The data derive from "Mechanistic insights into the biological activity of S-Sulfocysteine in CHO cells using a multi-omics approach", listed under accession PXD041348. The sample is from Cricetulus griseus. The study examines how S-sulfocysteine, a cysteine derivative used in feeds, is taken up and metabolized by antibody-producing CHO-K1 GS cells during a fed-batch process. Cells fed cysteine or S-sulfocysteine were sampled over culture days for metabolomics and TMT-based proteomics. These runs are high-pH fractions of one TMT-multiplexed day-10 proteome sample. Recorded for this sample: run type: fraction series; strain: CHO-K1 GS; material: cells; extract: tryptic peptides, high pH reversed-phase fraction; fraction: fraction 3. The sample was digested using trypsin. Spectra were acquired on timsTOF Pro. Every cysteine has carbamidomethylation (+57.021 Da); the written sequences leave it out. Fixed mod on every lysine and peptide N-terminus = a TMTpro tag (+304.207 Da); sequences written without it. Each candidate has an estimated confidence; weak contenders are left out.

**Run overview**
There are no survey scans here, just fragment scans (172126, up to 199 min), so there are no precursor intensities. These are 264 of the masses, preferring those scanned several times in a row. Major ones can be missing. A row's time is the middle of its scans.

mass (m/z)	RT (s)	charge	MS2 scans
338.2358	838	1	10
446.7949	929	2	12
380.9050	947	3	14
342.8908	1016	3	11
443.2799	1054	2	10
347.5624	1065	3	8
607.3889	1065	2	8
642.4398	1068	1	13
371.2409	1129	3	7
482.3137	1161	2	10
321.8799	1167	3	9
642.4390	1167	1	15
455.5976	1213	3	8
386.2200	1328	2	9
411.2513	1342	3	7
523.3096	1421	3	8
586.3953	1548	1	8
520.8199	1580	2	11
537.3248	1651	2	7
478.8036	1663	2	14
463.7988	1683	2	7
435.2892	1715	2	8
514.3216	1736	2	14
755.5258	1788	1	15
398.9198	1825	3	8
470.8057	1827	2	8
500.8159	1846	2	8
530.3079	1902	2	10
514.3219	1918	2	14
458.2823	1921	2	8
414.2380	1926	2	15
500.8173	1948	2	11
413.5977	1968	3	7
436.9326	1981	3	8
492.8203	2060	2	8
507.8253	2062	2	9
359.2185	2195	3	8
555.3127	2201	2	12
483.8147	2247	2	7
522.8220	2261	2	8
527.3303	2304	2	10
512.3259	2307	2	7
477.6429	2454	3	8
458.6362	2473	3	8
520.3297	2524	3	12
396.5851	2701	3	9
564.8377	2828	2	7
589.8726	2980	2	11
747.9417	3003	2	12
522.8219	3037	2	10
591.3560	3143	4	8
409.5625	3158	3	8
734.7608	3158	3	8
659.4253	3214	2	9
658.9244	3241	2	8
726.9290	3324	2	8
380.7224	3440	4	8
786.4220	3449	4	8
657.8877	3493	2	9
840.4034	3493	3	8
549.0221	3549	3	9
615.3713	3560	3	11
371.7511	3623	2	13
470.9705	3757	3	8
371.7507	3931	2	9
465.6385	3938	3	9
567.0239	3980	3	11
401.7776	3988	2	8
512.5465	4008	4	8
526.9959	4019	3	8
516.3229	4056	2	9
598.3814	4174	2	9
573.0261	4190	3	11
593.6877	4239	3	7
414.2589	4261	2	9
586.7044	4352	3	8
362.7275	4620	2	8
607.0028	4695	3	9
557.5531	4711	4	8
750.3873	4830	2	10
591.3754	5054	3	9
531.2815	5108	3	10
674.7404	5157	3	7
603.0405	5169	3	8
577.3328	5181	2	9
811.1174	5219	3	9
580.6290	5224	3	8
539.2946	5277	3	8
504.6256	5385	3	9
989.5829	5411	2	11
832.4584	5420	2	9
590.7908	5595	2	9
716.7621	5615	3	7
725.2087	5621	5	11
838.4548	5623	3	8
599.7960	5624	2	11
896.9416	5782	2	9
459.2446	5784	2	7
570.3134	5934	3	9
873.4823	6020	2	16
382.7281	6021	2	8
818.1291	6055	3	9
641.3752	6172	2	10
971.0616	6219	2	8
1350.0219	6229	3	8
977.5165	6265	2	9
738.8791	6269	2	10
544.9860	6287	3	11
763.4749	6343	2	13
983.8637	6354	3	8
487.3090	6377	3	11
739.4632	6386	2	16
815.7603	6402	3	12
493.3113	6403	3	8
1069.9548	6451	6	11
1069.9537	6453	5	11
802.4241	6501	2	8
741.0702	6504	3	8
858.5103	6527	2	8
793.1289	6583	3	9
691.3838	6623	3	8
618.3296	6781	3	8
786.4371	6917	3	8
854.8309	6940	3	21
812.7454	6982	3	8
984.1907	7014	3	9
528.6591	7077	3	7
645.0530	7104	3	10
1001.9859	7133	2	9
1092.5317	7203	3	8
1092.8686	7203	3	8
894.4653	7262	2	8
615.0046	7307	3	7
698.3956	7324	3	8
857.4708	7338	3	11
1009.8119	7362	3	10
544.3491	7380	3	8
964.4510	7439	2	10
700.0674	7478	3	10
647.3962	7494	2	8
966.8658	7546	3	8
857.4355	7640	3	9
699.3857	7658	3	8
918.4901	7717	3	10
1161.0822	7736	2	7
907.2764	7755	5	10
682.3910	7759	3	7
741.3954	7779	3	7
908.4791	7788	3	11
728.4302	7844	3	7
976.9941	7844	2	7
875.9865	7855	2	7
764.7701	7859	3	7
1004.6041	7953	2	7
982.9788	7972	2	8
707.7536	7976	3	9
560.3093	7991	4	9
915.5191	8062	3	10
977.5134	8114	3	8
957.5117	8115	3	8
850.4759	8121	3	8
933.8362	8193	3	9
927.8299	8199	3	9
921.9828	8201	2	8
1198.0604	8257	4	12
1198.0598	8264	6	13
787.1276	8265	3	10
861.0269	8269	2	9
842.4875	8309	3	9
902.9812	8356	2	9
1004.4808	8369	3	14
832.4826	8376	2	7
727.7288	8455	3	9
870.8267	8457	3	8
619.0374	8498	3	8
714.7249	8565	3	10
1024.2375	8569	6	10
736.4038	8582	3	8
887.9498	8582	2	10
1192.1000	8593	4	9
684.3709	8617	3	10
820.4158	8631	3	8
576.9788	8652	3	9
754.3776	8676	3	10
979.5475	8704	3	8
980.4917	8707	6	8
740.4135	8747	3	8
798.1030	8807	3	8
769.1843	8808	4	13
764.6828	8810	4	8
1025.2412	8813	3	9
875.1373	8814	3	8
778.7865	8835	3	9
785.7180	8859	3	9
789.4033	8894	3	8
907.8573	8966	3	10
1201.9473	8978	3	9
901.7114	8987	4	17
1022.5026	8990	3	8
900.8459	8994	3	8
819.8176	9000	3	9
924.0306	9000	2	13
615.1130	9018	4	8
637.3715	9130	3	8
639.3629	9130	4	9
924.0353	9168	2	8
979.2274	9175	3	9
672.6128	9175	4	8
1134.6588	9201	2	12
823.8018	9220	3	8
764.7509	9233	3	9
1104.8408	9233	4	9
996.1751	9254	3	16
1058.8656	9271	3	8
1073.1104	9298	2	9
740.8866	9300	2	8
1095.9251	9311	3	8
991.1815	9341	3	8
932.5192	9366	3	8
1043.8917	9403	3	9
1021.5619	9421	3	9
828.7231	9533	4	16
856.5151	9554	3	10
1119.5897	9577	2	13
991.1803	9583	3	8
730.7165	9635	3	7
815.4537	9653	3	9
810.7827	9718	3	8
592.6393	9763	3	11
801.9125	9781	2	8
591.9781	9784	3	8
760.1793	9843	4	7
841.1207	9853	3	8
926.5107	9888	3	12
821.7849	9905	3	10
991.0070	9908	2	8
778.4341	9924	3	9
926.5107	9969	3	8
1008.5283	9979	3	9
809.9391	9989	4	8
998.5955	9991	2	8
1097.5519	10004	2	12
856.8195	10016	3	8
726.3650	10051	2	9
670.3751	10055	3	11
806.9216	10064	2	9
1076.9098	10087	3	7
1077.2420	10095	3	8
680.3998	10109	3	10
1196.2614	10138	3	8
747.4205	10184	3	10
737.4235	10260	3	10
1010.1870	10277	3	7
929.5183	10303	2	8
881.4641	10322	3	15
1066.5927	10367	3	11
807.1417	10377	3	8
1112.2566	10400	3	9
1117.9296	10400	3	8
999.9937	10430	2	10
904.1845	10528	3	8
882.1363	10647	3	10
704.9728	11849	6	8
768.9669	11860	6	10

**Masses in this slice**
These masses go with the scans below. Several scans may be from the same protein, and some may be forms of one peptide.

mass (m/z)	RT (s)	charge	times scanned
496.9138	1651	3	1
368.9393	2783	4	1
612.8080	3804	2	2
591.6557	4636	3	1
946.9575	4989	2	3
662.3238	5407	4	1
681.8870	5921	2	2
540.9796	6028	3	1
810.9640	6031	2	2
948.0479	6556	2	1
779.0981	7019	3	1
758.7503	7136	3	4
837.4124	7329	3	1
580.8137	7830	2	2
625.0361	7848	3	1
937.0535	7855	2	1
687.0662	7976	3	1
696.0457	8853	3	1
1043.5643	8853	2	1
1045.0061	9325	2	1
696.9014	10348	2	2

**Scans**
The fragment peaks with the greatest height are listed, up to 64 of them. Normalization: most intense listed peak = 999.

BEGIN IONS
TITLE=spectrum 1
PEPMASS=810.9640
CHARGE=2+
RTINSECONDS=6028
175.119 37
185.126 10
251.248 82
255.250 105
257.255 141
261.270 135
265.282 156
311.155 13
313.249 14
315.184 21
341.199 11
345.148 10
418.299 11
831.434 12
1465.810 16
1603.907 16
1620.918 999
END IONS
Matches:
1) LATSLGASEQALR (0.90)
Source protein: Lysophospholipid acyltransferase 5 (I79_001429, G3GUQ8)
Fragment ions: y1 175.119, b1 418.299, y8 831.434, precursor 1620.918

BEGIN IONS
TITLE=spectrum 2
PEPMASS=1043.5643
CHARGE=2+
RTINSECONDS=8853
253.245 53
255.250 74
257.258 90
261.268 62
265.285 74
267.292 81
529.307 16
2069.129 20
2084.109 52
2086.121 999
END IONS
Matches:
1) DIQWPNGITLDIPSGR (0.60)
2) something unlisted (0.40)
Source protein: Low-density lipoprotein receptor (LDLR, P35950), if the peptide is right
Fragment ions: y5 529.307, precursor 2086.121

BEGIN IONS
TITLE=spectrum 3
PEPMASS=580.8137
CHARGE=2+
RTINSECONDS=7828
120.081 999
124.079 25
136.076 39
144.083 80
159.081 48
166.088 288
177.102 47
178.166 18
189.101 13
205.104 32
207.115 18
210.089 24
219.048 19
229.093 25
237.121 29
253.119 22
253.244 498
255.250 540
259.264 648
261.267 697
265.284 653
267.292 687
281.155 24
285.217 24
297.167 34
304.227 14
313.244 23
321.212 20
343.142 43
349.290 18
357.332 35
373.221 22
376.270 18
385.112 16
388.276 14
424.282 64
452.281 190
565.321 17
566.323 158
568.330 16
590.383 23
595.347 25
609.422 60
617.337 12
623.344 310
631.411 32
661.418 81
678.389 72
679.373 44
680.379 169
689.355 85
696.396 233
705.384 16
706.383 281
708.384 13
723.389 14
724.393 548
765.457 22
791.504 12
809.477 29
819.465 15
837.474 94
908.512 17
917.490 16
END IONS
Matches:
1) FNGTIASF (0.99)
Source protein: Lysophospholipid acyltransferase 5 (I79_001429, G3GUQ8)
Fragment ions: immonium F 120.081, y1 166.088, y2 253.119, a1 424.282, b1 452.281, b2 566.323, a3 595.347, b3 623.344, a4 696.396, b4-18 706.383, b4 724.393, a5 809.477, b5-18 819.465, b5 837.474, b6 908.512

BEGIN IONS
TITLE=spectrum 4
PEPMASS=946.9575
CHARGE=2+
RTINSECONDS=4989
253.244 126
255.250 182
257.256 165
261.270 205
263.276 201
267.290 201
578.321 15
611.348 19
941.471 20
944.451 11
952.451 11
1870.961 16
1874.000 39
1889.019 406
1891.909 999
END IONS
Matches:
1) SWVCDGSADCK (0.90)
Source protein: Low-density lipoprotein receptor (LDLR, P35950)
Fragment ions: b2 578.321, y2 611.348, y6 941.471, b5 952.451

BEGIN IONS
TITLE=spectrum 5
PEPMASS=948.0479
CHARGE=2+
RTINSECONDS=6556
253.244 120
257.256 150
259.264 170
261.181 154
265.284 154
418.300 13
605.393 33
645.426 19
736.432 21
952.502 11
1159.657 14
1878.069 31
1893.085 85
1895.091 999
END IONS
Matches:
1) LVQGQLTDMPGK (0.90)
Source protein: Lysophospholipid acyltransferase 5 (I79_001429, G3GUQ8)
Fragment ions: b1 418.300, y3 605.393, b3 645.426, y4 736.432, y6 952.502, b8 1159.657, precursor 1895.091

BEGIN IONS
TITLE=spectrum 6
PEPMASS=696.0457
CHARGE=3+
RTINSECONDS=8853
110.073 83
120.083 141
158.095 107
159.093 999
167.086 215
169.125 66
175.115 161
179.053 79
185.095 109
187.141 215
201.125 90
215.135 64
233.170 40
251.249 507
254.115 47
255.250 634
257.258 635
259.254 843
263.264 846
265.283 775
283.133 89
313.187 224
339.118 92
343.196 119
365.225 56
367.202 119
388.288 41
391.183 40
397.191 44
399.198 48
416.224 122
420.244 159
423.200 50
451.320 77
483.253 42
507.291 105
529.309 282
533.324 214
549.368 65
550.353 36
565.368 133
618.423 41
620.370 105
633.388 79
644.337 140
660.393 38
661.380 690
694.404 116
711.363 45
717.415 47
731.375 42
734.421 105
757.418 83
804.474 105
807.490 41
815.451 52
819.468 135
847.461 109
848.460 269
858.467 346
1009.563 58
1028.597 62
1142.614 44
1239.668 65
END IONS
Matches:
1) DIQWPNGITLDIPSGR (0.99)
Source protein: Low-density lipoprotein receptor (LDLR, P35950)
Fragment ions: immonium W 159.093, y4-17 399.198, y4 416.224, b1 420.244, int(PNGIT) 483.253, y5 529.309, b2 533.324, a3 633.388, y6 644.337, b3 661.380, y7 757.418, a4 819.468, b4 847.461, y8 858.467, y11 1142.614, y12 1239.668

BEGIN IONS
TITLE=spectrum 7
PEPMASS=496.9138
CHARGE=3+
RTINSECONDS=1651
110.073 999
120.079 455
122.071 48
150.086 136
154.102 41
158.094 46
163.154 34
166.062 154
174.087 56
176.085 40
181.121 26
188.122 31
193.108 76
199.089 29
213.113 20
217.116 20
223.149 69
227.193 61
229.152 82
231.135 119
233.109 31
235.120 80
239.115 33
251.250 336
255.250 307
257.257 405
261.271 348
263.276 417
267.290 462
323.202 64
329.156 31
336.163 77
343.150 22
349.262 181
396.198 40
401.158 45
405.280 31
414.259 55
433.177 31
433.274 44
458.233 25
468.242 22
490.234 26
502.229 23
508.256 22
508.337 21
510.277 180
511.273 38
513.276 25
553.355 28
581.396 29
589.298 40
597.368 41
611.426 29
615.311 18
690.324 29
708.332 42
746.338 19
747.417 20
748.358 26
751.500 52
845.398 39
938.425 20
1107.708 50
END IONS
Matches:
1) AGFHM(ox)DPHTR (0.60)
2) something unlisted (0.40)
Source protein: Low-density lipoprotein receptor (LDLR, P35950), if the peptide is right
Fragment ions: immonium H 110.073, immonium F 120.079, y1-17 158.094, y3-17 396.198, a2 405.280, b2 433.274, b6^2+ 490.234, y4 510.277, y7-64 845.398

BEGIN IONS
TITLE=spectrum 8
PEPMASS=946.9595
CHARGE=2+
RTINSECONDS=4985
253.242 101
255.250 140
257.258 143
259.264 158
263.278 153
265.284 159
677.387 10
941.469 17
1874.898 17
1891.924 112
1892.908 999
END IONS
Matches:
1) SWVCDGSADCK (0.60)
2) something unlisted (0.40)
Source protein: Low-density lipoprotein receptor (LDLR, P35950), if the peptide is right
Fragment ions: b3 677.387, y6 941.469, precursor 1892.908

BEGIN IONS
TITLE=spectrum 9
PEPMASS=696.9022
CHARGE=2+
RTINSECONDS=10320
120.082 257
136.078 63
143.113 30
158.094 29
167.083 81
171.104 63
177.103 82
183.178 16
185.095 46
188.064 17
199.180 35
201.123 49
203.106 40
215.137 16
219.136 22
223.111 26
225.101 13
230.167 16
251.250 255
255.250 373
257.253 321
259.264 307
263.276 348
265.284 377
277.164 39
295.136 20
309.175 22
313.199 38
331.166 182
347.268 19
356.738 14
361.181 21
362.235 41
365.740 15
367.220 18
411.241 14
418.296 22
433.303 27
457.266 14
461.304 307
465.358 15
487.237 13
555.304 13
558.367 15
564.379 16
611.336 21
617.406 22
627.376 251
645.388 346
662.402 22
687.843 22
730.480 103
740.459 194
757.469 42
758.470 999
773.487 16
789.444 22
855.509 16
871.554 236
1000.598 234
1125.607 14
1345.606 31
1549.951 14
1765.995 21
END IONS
Matches:
1) GVPSLLEVAGF (0.99)
Source protein: Lysophospholipid acyltransferase 5 (I79_001429, G3GUQ8)
Fragment ions: immonium F 120.082, int(SL) 201.123, b1 362.235, b2 461.304, b4-18 627.376, b4 645.388, a5 730.480, b5-18 740.459, b5 758.470, b6 871.554, b7 1000.598

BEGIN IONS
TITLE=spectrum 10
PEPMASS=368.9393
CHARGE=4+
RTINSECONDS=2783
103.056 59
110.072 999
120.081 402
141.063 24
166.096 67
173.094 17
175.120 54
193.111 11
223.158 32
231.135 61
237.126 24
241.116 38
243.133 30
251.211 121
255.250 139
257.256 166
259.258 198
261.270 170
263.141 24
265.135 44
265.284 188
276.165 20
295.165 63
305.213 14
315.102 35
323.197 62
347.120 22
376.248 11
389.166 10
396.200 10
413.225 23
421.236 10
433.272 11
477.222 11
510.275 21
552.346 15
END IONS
Matches:
1) AGFHMDPHTR (0.99)
Source protein: Low-density lipoprotein receptor (LDLR, P35950)
Fragment ions: immonium H 110.072, immonium F 120.081, y1 175.120, y2 276.165, cleaved tag 305.213, b1 376.248, y3-17 396.200, y3 413.225, b2 433.272, y4 510.275, a3 552.346

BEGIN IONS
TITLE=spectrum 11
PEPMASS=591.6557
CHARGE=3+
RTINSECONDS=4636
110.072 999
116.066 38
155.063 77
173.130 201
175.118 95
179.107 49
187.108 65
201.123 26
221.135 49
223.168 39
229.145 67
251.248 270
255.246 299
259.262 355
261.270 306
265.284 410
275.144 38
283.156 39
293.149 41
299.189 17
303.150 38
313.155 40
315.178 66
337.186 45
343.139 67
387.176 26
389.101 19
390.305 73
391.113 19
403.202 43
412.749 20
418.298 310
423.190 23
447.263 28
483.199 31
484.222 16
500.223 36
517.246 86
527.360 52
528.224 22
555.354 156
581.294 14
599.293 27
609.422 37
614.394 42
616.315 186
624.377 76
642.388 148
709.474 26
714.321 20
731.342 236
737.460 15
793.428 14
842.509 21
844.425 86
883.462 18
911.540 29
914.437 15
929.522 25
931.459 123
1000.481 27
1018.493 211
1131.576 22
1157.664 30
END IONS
Matches:
1) LHSISSIDVNGGNR (0.99)
Source protein: Low-density lipoprotein receptor (LDLR, P35950)
Fragment ions: immonium H 110.072, int(SI-28) 173.130, y1 175.118, int(SI) 201.123, a1 390.305, y4 403.202, b5-18^2+ 412.749, b1 418.298, y5-17 500.223, y5 517.246, a2 527.360, b2 555.354, y6-17 599.293, a3 614.394, y6 616.315, b3-18 624.377, b3 642.388, y7-17 714.321, y7 731.342, b4-18 737.460, b5 842.509, y8 844.425, b6-18 911.540, y9-17 914.437, b6 929.522, y9 931.459, y10-18 1000.481, y10 1018.493, y11 1131.576, b8 1157.664

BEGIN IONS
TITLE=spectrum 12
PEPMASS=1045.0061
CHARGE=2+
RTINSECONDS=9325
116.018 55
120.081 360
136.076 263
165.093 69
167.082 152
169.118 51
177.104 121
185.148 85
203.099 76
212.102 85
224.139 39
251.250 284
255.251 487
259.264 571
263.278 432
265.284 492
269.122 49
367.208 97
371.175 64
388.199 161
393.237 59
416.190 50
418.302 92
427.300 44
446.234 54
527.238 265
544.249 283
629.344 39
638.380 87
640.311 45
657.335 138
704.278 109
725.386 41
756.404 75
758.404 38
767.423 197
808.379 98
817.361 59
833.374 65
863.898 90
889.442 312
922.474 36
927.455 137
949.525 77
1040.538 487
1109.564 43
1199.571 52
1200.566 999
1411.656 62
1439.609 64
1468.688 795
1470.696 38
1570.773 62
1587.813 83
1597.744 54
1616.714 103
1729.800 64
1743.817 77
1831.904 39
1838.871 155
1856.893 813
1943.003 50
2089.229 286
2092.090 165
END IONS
Matches:
1) IGYECLCPNGFQLVD (0.99)
Source protein: Low-density lipoprotein receptor (LDLR, P35950)
Fragment ions: immonium F 120.081, immonium Y 136.076, int(PN) 212.102, int(PNG) 269.122, int(LCP) 371.175, int(PNGF) 416.190, b1 418.302, int(PNGFQ) 544.249, b3 638.380, int(PNGFQL) 657.335, b4 767.423, y8 889.442, b5 927.455, b6 1040.538, b7 1200.566, b9 1411.656, b10 1468.688, b11-18 1597.744, b12 1743.817, b13-18 1838.871, b13 1856.893

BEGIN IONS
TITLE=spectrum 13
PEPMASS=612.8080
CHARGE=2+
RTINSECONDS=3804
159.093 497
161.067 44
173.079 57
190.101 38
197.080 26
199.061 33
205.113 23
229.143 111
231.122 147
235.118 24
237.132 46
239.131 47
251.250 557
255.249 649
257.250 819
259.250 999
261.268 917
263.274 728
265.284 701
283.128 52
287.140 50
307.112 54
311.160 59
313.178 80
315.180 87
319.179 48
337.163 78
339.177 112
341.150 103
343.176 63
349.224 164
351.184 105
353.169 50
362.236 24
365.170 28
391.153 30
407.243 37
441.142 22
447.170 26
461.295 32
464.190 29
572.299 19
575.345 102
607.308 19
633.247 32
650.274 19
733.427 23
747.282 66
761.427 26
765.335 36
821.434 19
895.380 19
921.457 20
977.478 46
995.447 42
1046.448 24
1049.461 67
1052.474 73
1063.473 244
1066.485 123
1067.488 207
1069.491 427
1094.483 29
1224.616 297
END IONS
Matches:
1) GVNWCER (0.90)
Source protein: Low-density lipoprotein receptor (LDLR, P35950)
Fragment ions: immonium W 159.093, y2-17 287.140, b1 362.236, y3-17 447.170, y3 464.190, b3 575.345, y4-17 633.247, y4 650.274, a4 733.427, y5-17 747.282, b4 761.427, b5 921.457, precursor 1224.616

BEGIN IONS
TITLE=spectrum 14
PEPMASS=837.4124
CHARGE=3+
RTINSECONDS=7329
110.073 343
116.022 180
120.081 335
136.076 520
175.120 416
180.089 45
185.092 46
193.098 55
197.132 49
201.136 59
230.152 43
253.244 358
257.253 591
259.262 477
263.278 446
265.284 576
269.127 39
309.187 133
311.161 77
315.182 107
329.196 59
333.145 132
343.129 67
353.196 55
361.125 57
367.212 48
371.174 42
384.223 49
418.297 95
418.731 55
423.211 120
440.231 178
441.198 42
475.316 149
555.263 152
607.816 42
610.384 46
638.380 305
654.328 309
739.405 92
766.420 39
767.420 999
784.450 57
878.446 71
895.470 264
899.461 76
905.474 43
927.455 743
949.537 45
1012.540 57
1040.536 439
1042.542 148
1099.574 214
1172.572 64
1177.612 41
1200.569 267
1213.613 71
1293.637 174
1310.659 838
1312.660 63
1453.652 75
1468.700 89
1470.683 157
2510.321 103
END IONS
Relative to scan 12, this peptide measures about 421.22 Da heavier. The peaks in common include that scan's b1, b3, b4, b5, b6, b7 and b10. Moved by the same mass: that scan's y8 to 1310.659 (y11 here).
Matches:
1) IGYECLCPNGFQLVDQHR (0.99)
Source protein: Low-density lipoprotein receptor (LDLR, P35950)
Fragment ions: immonium H 110.073, immonium F 120.081, immonium Y 136.076, y1 175.120, y4-18^2+ 269.127, int(LCP) 371.174, b1 418.297, y3-17 423.211, y3 440.231, b2 475.316, y4 555.263, a3 610.384, b3 638.380, y5 654.328, b4 767.420, y7-17 878.446, y7 895.470, a5 899.461, b5 927.455, a6 1012.540, b6 1040.536, y8 1042.542, y9 1099.574, a7 1172.572, b7 1200.569, y10 1213.613, y11-17 1293.637, y11 1310.659, y12-17 1453.652, b10 1468.700, y12 1470.683

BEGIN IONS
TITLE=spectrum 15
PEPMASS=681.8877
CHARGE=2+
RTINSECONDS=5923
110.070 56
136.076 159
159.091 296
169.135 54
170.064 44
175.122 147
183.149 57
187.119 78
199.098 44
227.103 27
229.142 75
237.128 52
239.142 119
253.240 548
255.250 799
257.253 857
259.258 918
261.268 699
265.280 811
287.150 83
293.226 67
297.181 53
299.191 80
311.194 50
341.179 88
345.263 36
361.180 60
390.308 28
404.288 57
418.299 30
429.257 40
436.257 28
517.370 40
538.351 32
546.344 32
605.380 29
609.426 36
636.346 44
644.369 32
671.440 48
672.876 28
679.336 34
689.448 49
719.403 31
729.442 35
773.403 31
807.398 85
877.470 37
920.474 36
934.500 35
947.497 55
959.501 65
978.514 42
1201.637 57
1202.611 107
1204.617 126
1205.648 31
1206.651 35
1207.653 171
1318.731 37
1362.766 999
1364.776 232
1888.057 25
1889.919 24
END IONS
Matches:
1) VWESATPLR (0.90)
Source protein: Matrix metalloproteinase-14 (MMP14, Q99PG1)
Fragment ions: immonium W 159.091, y1 175.122, b1 404.288, y6 644.369, precursor-18^2+ 672.876, b3 719.403, y7 773.403, b5 877.470, y8 959.501, b6 978.514, precursor 1362.766

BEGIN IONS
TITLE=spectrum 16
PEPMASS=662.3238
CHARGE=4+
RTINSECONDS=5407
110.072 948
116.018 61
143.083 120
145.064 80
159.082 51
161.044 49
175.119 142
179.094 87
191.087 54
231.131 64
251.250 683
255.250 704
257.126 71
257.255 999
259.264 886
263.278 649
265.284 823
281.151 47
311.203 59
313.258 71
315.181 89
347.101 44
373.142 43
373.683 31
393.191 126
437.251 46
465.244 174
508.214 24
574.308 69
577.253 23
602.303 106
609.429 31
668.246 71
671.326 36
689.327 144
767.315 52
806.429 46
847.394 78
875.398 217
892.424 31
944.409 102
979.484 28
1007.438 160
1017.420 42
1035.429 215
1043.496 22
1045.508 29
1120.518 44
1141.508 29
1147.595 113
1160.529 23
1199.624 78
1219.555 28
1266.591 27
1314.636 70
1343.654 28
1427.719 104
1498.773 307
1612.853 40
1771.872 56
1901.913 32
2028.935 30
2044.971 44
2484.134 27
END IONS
Matches:
1) CHSGECIALDKVCDSMR (0.99)
Source protein: Low-density lipoprotein receptor (LDLR, P35950)
Fragment ions: immonium H 110.072, y1 175.119, int(GEC) 347.101, b4^2+ 373.683, y3 393.191, a1 437.251, b1 465.244, y4 508.214, a2 574.308, b2 602.303, y5 668.246, b3-18 671.326, b3 689.327, y6 767.315, y11^2+ 806.429, b5 875.398, y14^2+ 979.484, a6 1007.438, b6-18 1017.420, b6 1035.429, y7 1199.624, b8 1219.555, y8 1314.636, y9 1427.719, y10 1498.773, y12 1771.872, y15 2044.971

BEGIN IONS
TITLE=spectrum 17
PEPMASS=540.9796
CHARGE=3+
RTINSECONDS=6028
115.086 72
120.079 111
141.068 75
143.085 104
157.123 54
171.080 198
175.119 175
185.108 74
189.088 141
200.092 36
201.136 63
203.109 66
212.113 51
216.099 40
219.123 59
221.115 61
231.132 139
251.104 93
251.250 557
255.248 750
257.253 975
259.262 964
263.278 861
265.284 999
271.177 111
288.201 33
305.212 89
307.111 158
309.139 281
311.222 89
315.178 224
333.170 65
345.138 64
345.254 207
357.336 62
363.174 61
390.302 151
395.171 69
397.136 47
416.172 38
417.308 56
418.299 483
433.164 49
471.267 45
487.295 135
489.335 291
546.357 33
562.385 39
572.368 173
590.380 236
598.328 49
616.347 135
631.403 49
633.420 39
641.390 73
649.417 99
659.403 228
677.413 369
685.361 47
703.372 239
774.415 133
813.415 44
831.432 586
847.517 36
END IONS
Same neutral mass as scan 1, in a different charge state and at about the same time. Shared peaks include scan 1's b1, y1 and y8.
Matches:
1) LATSLGASEQALR (0.99)
Source protein: Lysophospholipid acyltransferase 5 (I79_001429, G3GUQ8)
Fragment ions: y1 175.119, int(GAS) 216.099, y2-17 271.177, y2 288.201, cleaved tag 305.212, int(SEQ) 345.138, a1 390.302, b1 418.299, y4 487.295, b2 489.335, a3 562.385, b3-18 572.368, b3 590.380, y5-18 598.328, y5 616.347, a4 649.417, b4-18 659.403, b4 677.413, y6-18 685.361, y6 703.372, y7 774.415, y8-18 813.415, y8 831.432, b6 847.517

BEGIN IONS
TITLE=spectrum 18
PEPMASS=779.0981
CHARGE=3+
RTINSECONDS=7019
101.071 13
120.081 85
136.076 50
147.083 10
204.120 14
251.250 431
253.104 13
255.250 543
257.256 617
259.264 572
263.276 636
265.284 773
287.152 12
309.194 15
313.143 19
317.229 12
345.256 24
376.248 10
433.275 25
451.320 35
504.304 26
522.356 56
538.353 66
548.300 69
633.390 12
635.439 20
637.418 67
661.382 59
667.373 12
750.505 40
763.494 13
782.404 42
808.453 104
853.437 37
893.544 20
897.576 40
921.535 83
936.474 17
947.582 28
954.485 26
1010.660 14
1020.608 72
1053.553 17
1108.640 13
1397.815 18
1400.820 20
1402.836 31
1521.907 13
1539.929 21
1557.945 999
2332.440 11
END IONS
Matches:
1) AQYDATVTFSPSQIAK (0.90)
Source protein: Arylsulfatase A (Arsa, G3IH84)
Fragment ions: immonium Q 101.071, immonium F 120.081, immonium Y 136.076, b1 376.248, y1 451.320, b2 504.304, y2 522.356, y3 635.439, b3 667.373, y4 763.494, b4 782.404, b5 853.437, b6-18 936.474, y6 947.582, b6 954.485, b7 1053.553
Further peaks fit a co-eluting peptide: QDLFIVSK, charge 2, m/z 779.48; its peaks: y2 538.353, b2 548.300, y3 637.418, b3 661.382, y4 750.505, b4 808.453, y5 897.576, b5 921.535, y6 1010.660, b6 1020.608

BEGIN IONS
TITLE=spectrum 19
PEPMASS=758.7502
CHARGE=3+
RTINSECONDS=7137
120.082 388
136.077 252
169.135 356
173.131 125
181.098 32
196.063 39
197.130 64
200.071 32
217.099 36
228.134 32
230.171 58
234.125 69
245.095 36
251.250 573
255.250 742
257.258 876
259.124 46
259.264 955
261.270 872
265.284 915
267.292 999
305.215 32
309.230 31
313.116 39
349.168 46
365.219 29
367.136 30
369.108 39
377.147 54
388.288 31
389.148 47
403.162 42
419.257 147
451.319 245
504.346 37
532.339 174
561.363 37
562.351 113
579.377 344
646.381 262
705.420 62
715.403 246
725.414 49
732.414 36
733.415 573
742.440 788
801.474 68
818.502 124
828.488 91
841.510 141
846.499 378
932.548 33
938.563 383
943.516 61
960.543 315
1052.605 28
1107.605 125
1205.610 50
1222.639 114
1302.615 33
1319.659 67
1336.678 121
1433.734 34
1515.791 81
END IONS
Matches:
1) NINSINFDNPVYQK (0.99)
Source protein: Low-density lipoprotein receptor (LDLR, P35950)
Fragment ions: immonium F 120.082, immonium Y 136.077, int(PV-28) 169.135, int(PV) 197.130, int(IN) 228.134, cleaved tag 305.215, int(NFD) 377.147, b1 419.257, y1 451.319, a2 504.346, b2 532.339, y2-18 561.363, y2-17 562.351, y2 579.377, b3 646.381, a4 705.420, b4-18 715.403, y3-17 725.414, b4 733.415, y3 742.440, a5 818.502, b5-18 828.488, y4 841.510, b5 846.499, a6 932.548, y5 938.563, b6-17 943.516, b6 960.543, y6 1052.605, b7 1107.605, b8-17 1205.610, b8 1222.639, b9-17 1319.659, b9 1336.678, b10 1433.734

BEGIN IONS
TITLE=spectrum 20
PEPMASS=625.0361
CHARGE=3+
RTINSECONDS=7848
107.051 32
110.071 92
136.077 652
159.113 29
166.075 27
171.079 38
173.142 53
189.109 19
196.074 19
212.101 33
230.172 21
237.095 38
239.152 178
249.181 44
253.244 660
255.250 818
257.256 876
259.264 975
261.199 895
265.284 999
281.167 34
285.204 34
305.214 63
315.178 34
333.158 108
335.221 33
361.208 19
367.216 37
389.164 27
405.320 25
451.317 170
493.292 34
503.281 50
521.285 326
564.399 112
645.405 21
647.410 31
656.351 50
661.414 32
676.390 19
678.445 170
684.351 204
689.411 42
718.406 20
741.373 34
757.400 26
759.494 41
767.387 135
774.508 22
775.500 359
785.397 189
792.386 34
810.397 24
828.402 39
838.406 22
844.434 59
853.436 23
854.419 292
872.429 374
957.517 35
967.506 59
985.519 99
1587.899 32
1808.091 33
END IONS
Matches:
1) SEYTSLIPNLK (0.99)
Source protein: Low-density lipoprotein receptor (LDLR, P35950)
Fragment ions: immonium Y 136.077, cleaved tag 305.214, y1 451.317, a2 493.292, b2-18 503.281, b2 521.285, y2 564.399, a3 656.351, y3-17 661.414, y3 678.445, b3 684.351, a4 757.400, b4-18 767.387, y4 775.500, b4 785.397, a5 844.434, b5-18 854.419, b5 872.429, a6 957.517, b6-18 967.506, b6 985.519

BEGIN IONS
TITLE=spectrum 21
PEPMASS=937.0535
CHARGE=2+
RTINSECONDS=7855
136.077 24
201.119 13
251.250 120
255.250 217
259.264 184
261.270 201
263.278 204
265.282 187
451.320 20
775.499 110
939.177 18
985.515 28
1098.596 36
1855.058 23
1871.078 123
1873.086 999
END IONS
The same neutral mass as scan 20, in a different charge state and at about the same time. The peaks in common include scan 20's b6, y1 and y4.
Matches:
1) SEYTSLIPNLK (0.90)
Source protein: Low-density lipoprotein receptor (LDLR, P35950)
Fragment ions: immonium Y 136.077, y1 451.320, y4 775.499, b6 985.515, b7 1098.596, precursor 1873.086

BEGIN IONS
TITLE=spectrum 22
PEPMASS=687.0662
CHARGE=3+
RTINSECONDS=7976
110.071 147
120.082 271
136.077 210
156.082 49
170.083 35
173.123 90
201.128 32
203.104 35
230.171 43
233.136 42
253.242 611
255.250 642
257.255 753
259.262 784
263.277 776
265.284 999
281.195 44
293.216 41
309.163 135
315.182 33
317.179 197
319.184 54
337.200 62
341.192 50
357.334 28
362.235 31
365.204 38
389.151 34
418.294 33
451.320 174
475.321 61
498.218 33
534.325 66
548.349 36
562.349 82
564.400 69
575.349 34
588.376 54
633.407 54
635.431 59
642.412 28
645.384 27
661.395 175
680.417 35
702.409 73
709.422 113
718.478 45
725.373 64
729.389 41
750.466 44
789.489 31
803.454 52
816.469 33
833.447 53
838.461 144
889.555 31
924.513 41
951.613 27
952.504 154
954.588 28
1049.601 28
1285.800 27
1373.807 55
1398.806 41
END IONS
Matches:
1) GLWPGVEDLSLHK (0.90)
Source protein: Lysophospholipid acyltransferase 5 (I79_001429, G3GUQ8)
Fragment ions: immonium H 110.071, b1 362.235, y1 451.320, b2 475.321, y2 588.376, a3 633.407, b3 661.395, y10 1398.806

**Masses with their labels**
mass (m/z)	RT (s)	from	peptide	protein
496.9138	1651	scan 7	AGFHM(ox)DPHTR (uncertain)	LDLR, if the peptide is right
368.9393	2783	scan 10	AGFHMDPHTR	LDLR
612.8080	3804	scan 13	GVNWCER	LDLR
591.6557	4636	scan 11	LHSISSIDVNGGNR	LDLR
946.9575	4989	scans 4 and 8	SWVCDGSADCK	LDLR
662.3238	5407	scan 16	CHSGECIALDKVCDSMR	LDLR
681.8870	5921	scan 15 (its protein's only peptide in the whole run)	VWESATPLR	MMP14 (rests on one peptide)
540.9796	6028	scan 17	LATSLGASEQALR	Lysophospholipid acyltransferase 5 (G3GUQ8)
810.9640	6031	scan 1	LATSLGASEQALR	Lysophospholipid acyltransferase 5 (G3GUQ8)
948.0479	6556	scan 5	LVQGQLTDMPGK	Lysophospholipid acyltransferase 5 (G3GUQ8)
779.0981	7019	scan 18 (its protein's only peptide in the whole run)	AQYDATVTFSPSQIAK	Arsa (rests on one peptide)
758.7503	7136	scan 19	NINSINFDNPVYQK	LDLR
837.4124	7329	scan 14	IGYECLCPNGFQLVDQHR	LDLR
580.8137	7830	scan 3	FNGTIASF	Lysophospholipid acyltransferase 5 (G3GUQ8)
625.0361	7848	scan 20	SEYTSLIPNLK	LDLR
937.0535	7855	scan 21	SEYTSLIPNLK	LDLR
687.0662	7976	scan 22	GLWPGVEDLSLHK	Lysophospholipid acyltransferase 5 (G3GUQ8)
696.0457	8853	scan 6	DIQWPNGITLDIPSGR	LDLR
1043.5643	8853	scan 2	DIQWPNGITLDIPSGR (uncertain)	LDLR, if the peptide is right
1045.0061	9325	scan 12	IGYECLCPNGFQLVD	LDLR
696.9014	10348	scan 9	GVPSLLEVAGF	Lysophospholipid acyltransferase 5 (G3GUQ8)

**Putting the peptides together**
- Scans 1, 3, 5, 9, 17 and 22: 5 peptides of Lysophospholipid acyltransferase 5 (I79_001429, G3GUQ8). These scans cover residues 18-43, 121-131, 152-163 and 307-314 of its 500 residues.
- Scans 4, 6, 10, 11, 12, 13, 14, 16, 19, 20 and 21: 10 peptides of Low-density lipoprotein receptor (LDLR, P35950). These scans cover residues 214-224, 285-301, 335-352, 382-391, 418-428, 559-574, 582-595, 663-669 and 811-824 of its 862 residues. Scans 2, 7 and 8 may belong here too.